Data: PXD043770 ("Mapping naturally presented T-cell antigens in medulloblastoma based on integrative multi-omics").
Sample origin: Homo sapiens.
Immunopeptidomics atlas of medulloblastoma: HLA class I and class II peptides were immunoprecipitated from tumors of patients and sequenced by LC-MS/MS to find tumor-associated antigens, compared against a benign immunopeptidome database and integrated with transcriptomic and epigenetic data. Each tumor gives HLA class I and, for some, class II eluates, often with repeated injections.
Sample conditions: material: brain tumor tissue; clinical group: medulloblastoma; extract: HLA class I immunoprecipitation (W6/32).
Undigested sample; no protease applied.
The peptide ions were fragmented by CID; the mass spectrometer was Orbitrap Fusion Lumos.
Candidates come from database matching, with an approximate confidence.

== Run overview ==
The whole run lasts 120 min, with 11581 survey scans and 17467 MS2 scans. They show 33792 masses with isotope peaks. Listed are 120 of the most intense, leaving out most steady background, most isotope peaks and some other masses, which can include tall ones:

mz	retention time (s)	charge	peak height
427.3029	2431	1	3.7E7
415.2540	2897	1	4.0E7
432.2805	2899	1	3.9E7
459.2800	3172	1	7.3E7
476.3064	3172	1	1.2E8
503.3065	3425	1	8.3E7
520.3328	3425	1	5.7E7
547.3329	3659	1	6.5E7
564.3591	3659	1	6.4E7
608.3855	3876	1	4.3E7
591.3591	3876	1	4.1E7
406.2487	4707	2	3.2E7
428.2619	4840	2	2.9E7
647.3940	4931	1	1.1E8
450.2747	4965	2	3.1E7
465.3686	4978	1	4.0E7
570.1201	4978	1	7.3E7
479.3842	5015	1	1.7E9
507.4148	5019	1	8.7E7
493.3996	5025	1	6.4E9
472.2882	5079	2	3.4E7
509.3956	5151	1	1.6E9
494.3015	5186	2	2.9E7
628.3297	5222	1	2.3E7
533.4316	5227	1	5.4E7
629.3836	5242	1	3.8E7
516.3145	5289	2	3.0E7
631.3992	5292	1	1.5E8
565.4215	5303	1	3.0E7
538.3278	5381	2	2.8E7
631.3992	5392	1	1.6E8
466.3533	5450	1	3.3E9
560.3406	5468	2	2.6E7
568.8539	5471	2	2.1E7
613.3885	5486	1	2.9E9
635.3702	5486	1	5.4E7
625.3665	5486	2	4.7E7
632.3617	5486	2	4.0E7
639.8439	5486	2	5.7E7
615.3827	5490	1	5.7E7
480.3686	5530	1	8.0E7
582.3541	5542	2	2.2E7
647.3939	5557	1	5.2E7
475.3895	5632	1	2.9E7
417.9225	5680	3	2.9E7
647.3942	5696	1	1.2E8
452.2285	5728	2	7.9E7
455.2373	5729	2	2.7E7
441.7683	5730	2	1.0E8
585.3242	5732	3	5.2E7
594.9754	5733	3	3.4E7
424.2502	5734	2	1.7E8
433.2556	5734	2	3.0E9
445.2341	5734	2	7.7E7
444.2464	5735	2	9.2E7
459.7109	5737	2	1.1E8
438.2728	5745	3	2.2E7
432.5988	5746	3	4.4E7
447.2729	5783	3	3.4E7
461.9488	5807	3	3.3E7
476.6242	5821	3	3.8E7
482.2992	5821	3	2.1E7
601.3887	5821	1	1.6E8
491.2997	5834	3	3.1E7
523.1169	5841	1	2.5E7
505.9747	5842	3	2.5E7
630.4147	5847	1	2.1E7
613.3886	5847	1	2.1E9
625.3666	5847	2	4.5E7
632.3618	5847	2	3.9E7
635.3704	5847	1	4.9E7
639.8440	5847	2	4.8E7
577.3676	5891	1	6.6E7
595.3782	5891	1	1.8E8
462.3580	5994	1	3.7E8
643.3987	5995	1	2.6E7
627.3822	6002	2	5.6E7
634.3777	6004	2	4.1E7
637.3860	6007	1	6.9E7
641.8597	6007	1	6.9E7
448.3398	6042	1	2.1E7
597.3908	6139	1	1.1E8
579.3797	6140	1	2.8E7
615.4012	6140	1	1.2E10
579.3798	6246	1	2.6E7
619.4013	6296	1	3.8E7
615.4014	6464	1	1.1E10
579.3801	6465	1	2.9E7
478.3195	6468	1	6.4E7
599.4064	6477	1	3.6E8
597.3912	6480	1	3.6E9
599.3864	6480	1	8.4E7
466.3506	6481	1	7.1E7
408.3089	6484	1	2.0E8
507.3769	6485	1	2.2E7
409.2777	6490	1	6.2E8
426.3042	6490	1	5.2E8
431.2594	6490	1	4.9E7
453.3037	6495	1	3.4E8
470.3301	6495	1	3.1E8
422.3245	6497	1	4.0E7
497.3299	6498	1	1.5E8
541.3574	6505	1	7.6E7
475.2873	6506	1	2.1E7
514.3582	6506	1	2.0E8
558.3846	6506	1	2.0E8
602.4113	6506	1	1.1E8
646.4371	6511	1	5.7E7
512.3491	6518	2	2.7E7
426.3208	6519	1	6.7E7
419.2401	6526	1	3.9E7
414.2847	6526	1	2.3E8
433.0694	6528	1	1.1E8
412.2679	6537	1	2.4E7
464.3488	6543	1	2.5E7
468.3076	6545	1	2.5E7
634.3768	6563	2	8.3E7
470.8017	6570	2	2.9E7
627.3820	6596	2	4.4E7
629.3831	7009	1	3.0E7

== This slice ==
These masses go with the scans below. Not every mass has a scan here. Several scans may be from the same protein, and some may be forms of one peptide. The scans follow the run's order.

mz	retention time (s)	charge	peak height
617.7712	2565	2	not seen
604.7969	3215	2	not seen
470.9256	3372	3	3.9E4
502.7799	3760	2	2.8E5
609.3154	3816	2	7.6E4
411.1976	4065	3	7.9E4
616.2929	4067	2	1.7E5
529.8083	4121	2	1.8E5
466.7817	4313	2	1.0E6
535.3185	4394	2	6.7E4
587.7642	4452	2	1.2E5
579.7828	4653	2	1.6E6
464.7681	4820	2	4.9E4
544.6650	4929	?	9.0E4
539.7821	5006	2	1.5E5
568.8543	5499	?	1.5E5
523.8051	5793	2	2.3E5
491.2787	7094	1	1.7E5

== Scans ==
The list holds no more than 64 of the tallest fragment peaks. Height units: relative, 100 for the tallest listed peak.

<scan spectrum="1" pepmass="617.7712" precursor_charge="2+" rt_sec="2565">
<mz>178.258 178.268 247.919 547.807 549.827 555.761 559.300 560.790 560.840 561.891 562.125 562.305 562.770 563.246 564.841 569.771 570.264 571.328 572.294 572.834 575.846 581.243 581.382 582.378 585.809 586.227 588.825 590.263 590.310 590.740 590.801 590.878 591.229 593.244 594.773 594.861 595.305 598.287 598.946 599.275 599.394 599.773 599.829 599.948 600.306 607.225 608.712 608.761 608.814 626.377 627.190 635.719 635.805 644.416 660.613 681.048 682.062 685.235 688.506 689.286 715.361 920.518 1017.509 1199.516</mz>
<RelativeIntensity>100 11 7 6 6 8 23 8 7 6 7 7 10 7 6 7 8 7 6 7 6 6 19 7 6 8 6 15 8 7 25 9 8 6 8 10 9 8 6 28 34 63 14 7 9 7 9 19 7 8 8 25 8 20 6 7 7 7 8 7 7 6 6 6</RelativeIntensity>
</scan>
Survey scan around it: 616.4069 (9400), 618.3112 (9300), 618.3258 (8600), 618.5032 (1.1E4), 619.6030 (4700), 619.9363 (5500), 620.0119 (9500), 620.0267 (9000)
Peaks accounted for: none made
Possible sequences: no reliable match

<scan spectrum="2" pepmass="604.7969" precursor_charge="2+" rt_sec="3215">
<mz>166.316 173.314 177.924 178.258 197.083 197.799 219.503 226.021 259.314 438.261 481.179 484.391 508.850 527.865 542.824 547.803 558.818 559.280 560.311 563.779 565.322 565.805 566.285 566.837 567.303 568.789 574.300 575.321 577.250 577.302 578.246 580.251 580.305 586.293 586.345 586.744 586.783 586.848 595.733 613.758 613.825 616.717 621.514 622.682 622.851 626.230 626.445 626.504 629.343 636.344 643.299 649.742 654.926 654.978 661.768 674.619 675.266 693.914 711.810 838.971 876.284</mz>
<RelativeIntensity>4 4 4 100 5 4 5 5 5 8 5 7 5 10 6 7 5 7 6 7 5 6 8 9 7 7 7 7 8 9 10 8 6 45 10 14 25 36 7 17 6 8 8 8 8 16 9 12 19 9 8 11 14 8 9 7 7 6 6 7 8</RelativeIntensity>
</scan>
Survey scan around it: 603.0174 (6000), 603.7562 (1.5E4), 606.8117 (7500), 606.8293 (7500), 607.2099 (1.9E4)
Peaks accounted for: none made
Possible sequences: unknown

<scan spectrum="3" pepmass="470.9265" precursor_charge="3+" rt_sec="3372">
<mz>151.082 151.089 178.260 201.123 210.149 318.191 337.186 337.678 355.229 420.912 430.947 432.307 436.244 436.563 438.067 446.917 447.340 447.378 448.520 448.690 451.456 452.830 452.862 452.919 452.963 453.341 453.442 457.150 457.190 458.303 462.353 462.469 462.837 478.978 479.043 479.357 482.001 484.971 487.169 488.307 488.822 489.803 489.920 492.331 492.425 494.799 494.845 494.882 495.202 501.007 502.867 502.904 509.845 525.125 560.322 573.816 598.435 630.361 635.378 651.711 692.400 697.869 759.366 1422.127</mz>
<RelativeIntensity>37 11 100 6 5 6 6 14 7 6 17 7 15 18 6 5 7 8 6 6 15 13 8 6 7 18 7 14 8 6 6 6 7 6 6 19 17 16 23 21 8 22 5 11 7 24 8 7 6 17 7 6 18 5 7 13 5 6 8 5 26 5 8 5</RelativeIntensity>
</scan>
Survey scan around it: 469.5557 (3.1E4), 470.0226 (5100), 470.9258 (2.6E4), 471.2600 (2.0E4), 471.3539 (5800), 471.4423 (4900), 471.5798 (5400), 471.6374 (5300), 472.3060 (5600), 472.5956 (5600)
Peaks accounted for:
- y4, 488.31
- y5, 635.38
- y5++, 318.19
- y6, 692.40
- y10++, 560.32
- b7-NH3, 759.37
- b10-H2O++, 573.82
- b11-H2O++, 630.36
Possible sequences:
1) QYAKDIGFIKLD (very likely, 90%)

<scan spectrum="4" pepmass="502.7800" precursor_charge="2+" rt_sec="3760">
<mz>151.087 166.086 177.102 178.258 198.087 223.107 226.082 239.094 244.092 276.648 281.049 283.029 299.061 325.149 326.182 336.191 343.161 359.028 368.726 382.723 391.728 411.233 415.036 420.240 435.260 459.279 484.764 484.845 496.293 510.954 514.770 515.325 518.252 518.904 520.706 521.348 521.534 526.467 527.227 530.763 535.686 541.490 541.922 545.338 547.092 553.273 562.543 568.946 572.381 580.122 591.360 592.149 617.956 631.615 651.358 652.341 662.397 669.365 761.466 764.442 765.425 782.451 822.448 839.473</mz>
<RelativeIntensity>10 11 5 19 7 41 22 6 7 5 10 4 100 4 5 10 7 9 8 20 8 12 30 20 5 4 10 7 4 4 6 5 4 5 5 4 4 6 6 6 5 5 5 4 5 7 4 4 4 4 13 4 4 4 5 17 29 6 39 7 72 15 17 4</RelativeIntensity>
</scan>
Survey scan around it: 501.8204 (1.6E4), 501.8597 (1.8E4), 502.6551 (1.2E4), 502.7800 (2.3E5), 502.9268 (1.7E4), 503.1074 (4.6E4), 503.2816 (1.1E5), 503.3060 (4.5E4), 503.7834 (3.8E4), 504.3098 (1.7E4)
Peaks accounted for:
- y1, 166.09
- y2, 223.11
- y3, 336.19
- y4, 435.26
- y5, 591.36
- y6, 662.40
- y7, 761.47
- b2, 244.09
- b3, 343.16
- b6, 669.37
- b7, 782.45
- b7++, 391.73
- b8, 839.47
- b8++, 420.24
- b2-H2O, 226.08
- b3-H2O, 325.15
- b5-NH3, 553.27
- b5-H2O++, 276.65
- b6-H2O, 651.36
- b6-NH3, 652.34
- b6-H2O++, 326.18
- b7-H2O, 764.44
- b7-NH3, 765.43
- b7-H2O++, 382.72
- b8-NH3, 822.45
- b8-H2O++, 411.23
Possible sequences:
1) QDVARVLGF (near certain, 98%)

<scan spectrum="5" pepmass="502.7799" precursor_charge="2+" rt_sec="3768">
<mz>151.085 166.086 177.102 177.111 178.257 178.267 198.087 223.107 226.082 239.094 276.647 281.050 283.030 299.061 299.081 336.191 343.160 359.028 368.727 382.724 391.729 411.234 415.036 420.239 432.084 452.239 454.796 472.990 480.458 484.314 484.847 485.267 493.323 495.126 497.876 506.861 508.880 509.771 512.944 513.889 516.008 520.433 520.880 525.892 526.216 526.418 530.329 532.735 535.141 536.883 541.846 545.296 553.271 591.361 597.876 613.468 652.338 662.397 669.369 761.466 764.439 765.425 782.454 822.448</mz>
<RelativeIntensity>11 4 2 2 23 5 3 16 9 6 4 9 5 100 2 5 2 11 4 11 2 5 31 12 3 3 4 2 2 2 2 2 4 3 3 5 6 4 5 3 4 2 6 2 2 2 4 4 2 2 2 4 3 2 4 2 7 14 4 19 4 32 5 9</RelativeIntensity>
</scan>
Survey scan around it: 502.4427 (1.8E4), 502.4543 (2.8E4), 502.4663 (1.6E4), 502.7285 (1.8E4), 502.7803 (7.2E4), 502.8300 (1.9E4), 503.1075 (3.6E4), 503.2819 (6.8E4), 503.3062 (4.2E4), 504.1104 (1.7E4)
The same precursor as scan 4 and at about the same time. The peaks in common include that scan's b7++, b8++, y1, y2, y3, y5, y6 and y7.
Peaks accounted for:
- y1, 166.09
- y2, 223.11
- y3, 336.19
- y5, 591.36
- y6, 662.40
- y7, 761.47
- b3, 343.16
- b6, 669.37
- b7, 782.45
- b7++, 391.73
- b8++, 420.24
- b2-H2O, 226.08
- b5-NH3, 553.27
- b5-H2O++, 276.65
- b6-NH3, 652.34
- b7-H2O, 764.44
- b7-NH3, 765.43
- b7-H2O++, 382.72
- b8-NH3, 822.45
- b8-H2O++, 411.23
Possible sequences:
1) QDVARVLGF (very likely, 95%)

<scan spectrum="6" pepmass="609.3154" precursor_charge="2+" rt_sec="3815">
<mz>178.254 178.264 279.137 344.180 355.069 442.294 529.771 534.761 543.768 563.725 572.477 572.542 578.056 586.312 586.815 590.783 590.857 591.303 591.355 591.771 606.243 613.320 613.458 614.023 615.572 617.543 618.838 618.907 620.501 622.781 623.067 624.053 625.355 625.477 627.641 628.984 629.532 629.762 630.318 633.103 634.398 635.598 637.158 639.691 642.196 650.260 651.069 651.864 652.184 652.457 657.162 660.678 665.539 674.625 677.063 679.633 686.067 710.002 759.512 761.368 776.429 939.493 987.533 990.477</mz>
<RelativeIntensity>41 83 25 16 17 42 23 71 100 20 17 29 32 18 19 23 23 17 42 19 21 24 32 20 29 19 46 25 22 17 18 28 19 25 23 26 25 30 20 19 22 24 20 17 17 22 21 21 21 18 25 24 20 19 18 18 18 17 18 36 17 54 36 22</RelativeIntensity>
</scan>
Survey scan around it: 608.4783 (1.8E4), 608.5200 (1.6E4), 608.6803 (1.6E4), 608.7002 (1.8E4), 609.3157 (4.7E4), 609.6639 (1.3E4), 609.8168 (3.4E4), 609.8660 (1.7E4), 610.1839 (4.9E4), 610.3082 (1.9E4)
Peaks accounted for:
- y2, 279.14
- y5, 761.37
- y7, 987.53
- b3, 344.18
- b6, 776.43
- b7, 939.49
- b8++, 543.77
- b8-H2O++, 534.76
Possible sequences:
1) TELLRYYM[+15.9949]L (very likely, 90%)

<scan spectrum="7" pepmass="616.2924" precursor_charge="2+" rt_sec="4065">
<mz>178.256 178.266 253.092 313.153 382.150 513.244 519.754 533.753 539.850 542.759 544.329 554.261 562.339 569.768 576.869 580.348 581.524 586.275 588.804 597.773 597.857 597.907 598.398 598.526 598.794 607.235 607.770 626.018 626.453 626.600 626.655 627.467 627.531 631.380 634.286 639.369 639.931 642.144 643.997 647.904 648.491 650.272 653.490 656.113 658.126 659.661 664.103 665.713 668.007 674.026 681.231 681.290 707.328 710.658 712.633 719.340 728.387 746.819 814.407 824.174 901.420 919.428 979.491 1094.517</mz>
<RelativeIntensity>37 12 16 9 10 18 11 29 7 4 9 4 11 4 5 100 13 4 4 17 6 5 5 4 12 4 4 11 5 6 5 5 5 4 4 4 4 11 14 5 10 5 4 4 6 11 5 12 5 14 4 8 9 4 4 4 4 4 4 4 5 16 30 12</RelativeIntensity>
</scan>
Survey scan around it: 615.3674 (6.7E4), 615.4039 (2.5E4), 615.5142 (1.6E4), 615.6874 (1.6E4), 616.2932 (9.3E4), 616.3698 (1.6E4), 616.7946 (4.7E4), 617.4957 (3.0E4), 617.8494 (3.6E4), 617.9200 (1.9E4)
Peaks accounted for:
- y2, 313.15
- y5, 719.34
- y7, 979.49
- y8, 1094.52
- b2, 253.09
- b4, 513.24
- b7, 919.43
- b8++, 533.75
- y6-H2O, 814.41
- b3-H2O, 382.15
- b7-H2O, 901.42
- internal-KYDF, 554.26
Possible sequences:
1) HDFLKYDFF (very likely, 90%)

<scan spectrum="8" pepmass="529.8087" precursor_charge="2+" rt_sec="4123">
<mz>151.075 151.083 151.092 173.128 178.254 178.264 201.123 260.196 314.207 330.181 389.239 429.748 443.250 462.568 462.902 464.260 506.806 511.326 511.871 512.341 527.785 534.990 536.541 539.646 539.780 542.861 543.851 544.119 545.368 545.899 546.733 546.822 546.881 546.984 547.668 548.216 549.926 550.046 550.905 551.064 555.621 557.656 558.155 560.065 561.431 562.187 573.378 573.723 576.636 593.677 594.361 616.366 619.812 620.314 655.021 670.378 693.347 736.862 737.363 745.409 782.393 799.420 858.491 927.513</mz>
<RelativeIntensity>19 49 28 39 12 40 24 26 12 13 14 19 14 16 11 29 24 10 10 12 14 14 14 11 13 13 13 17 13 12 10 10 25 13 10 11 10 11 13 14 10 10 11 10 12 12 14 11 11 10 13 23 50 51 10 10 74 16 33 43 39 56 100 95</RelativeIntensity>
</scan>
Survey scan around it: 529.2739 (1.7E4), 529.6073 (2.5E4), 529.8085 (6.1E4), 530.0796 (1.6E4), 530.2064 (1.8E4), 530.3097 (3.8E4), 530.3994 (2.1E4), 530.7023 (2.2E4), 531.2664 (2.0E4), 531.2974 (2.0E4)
Peaks accounted for:
- y2, 260.20
- y3, 389.24
- y5, 616.37
- y6, 745.41
- y7, 858.49
- y7++, 429.75
- b2, 201.12
- b3, 314.21
- b4, 443.25
- b6, 670.38
- b7, 799.42
- b8, 927.51
- b8++, 464.26
- b7-NH3, 782.39
- a2, 173.13
Possible sequences:
1) SLLENLEKI (very likely, 85%)
2) something else (long shot, 15%)

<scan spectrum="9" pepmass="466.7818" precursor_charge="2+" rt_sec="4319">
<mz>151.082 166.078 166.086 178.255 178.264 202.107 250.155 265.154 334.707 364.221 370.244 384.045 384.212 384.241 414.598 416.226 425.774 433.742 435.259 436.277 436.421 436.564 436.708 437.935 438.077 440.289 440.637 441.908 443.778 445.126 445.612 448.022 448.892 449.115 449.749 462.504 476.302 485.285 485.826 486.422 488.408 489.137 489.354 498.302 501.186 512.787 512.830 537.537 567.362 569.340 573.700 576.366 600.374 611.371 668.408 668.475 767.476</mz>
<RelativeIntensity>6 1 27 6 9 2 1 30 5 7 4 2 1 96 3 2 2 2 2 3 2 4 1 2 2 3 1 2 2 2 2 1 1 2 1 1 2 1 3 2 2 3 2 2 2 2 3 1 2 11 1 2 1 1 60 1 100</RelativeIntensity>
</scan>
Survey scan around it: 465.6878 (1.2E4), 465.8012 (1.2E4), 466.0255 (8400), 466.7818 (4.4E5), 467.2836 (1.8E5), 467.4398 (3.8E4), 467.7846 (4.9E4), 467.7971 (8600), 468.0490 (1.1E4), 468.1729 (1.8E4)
Peaks accounted for: none made
Possible sequences: unidentified

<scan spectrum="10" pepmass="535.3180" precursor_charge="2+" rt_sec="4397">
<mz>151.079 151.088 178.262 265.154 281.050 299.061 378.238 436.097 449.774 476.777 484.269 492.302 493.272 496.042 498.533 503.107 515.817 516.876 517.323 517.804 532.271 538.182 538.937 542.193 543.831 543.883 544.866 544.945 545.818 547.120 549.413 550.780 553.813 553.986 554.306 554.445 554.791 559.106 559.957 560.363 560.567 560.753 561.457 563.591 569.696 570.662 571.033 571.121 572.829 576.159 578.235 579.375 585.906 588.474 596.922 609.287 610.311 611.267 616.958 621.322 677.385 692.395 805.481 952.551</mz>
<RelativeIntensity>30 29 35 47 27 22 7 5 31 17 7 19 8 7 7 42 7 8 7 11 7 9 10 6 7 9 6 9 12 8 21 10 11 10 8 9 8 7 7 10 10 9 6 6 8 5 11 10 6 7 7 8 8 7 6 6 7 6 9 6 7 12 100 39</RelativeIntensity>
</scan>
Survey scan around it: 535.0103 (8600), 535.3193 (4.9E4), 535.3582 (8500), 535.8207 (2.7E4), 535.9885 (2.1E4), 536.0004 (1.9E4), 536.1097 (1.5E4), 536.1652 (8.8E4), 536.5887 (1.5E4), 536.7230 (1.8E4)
Peaks accounted for:
- y2, 265.15
- y3, 378.24
- b6, 692.40
- b7, 805.48
- b8, 952.55
- b8++, 476.78
Possible sequences:
1) KLSSYLIFV (toss-up, 50%)
2) something else (toss-up, 50%)

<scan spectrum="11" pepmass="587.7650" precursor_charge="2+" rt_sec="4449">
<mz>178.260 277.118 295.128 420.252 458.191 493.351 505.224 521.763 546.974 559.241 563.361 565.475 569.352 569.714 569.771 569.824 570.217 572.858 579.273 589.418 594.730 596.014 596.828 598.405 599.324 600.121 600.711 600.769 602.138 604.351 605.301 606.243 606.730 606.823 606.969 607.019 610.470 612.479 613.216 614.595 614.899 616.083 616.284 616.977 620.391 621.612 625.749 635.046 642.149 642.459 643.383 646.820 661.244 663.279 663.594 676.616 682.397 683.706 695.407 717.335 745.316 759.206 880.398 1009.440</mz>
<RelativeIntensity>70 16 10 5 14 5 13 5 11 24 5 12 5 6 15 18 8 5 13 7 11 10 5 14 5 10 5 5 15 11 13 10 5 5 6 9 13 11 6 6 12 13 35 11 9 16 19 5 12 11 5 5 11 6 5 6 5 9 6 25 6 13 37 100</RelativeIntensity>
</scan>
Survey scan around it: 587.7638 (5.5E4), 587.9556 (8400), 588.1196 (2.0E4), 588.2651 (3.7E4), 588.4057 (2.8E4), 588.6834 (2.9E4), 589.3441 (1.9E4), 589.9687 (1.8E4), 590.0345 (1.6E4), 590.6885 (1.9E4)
Peaks accounted for:
- y2, 295.13
- y3, 458.19
- y4, 559.24
- y5, 745.32
- b4, 616.28
- b5, 717.34
- b6, 880.40
- b7, 1009.44
- b7++, 505.22
- y2-H2O, 277.12
Possible sequences:
1) KDWWTYEF (very likely, 95%)

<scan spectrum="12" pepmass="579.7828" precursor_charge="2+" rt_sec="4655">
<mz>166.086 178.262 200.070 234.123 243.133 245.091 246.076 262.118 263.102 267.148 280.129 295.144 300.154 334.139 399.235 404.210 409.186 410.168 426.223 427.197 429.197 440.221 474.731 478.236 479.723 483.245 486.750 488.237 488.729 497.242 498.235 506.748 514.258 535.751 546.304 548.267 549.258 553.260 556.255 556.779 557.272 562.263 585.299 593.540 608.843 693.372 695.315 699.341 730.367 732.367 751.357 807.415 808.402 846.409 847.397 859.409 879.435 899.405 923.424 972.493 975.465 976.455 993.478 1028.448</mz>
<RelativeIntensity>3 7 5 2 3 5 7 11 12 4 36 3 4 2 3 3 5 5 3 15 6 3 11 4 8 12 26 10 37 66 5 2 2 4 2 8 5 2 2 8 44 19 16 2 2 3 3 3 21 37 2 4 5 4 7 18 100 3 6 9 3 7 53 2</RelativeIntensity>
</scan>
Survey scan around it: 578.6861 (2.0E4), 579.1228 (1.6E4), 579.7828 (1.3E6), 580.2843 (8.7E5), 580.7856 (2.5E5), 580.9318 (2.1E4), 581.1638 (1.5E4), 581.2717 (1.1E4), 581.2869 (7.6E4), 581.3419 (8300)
Peaks accounted for:
- y1, 166.09
- y2, 280.13
- y3, 427.20
- y5, 730.37
- y6, 859.41
- y7, 972.49
- y7++, 486.75
- b3, 300.15
- b4, 429.20
- b5, 585.30
- b6, 732.37
- b7, 879.44
- b7++, 440.22
- b8, 993.48
- b8++, 497.24
- y2-H2O, 262.12
- y2-NH3, 263.10
- y3-H2O, 409.19
- y3-NH3, 410.17
- y4-H2O, 556.26
- y7-NH3++, 478.24
- y8-NH3++, 535.75
- b8-H2O, 975.47
- b8-NH3, 976.46
- b8-H2O++, 488.24
- b8-NH3++, 488.73
- internal-LE, 243.13
- internal-FF-CO, 267.15
- internal-FF, 295.14
- internal-LER, 399.24
- internal-DLER, 514.26
- internal-LERF, 546.30
Possible sequences:
1) ADLERFFNF (very likely, 95%)

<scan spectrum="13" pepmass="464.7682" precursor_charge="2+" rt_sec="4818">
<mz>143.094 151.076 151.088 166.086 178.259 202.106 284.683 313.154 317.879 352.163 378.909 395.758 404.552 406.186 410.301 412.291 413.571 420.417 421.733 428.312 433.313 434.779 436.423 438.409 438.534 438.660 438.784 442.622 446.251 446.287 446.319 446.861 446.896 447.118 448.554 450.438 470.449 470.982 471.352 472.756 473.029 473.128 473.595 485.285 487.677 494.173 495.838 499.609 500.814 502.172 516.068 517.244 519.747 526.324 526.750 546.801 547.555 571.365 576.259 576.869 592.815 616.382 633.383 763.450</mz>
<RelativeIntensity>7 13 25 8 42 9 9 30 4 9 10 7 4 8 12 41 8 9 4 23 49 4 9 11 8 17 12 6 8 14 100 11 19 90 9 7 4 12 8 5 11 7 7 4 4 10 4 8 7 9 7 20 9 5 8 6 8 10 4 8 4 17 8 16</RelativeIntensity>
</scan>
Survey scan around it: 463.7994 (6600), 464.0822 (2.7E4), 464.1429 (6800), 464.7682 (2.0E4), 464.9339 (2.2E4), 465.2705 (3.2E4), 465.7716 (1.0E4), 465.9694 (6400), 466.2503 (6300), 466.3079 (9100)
Peaks accounted for:
- y1, 166.09
- y2, 313.15
- y4, 517.24
- b4, 412.29
- b6, 616.38
- b7, 763.45
Possible sequences:
1) GKILGFFF (long shot, 30%)
2) something else (likely, 70%)

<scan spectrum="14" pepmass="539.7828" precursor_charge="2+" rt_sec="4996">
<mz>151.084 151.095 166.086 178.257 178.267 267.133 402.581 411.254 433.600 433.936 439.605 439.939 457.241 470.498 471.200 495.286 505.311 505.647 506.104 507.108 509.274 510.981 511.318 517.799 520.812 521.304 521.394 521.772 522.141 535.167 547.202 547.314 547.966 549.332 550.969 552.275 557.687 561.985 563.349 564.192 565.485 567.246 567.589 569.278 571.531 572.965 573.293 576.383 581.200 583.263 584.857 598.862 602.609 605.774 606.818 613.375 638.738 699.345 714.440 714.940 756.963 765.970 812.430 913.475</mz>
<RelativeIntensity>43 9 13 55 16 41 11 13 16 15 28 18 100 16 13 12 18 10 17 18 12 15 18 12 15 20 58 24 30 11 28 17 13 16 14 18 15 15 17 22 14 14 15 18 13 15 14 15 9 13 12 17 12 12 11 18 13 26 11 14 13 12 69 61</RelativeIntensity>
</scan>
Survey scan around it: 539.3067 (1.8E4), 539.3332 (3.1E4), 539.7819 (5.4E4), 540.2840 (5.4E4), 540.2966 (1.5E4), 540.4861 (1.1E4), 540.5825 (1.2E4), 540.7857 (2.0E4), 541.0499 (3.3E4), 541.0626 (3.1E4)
Peaks accounted for:
- y1, 166.09
- y2, 267.13
- b5, 552.28
- b6, 699.35
- b7, 812.43
- b8, 913.48
- b8++, 457.24
- y4-H2O, 509.27
Possible sequences:
1) HDVLSFLTF (likely, 70%)
2) something else (long shot, 30%)

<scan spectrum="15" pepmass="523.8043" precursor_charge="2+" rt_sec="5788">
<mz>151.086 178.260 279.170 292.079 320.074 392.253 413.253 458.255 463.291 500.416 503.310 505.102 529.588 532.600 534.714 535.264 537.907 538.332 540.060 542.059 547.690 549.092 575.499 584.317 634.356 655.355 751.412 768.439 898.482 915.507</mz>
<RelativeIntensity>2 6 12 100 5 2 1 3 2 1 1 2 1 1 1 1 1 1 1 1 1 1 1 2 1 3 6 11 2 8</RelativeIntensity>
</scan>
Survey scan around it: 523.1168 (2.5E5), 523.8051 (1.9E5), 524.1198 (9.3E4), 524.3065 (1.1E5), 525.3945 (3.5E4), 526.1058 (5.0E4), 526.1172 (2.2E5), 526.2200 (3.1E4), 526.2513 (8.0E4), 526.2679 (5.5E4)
Peaks accounted for:
- y2, 279.17
- y3, 392.25
- y4, 463.29
- y6, 634.36
- b3, 413.25
- b5, 584.32
- b6, 655.36
- b7, 768.44
- b8, 915.51
- b7-NH3, 751.41
- b8-NH3, 898.48
Possible sequences:
1) LLWGNAIFL (very likely, 95%)

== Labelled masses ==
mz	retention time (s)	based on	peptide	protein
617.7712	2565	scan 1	unknown	-
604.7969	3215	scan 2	unknown	-
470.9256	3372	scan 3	QYAKDIGFIKLD	RPS29
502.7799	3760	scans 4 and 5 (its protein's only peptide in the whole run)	QDVARVLGF	PNMA1 (rests on one peptide)
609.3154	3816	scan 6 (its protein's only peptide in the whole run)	TELLRYYM[+15.9949]L	SNX5 (rests on one peptide)
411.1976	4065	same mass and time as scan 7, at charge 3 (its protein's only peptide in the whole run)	HDFLKYDFF	SURF4 (rests on one peptide)
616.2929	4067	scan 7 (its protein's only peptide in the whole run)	HDFLKYDFF	SURF4 (rests on one peptide)
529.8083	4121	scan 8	SLLENLEKI	HNRNPC (or a close relative)
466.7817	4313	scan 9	unknown	-
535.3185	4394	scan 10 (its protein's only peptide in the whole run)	KLSSYLIFV (uncertain)	APLNR, if the peptide is right (rests on one peptide)
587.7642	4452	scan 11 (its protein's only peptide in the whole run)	KDWWTYEF	OS9 (rests on one peptide)
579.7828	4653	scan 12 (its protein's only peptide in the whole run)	ADLERFFNF	FAM110A (rests on one peptide)
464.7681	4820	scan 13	GKILGFFF (only a guess)	RPS15A, if the peptide is right
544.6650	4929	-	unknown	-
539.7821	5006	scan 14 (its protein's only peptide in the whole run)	HDVLSFLTF (uncertain)	LMAN1 (or a close relative), if the peptide is right (rests on one peptide)
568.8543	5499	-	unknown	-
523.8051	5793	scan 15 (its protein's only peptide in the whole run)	LLWGNAIFL	KIF1A (rests on one peptide)
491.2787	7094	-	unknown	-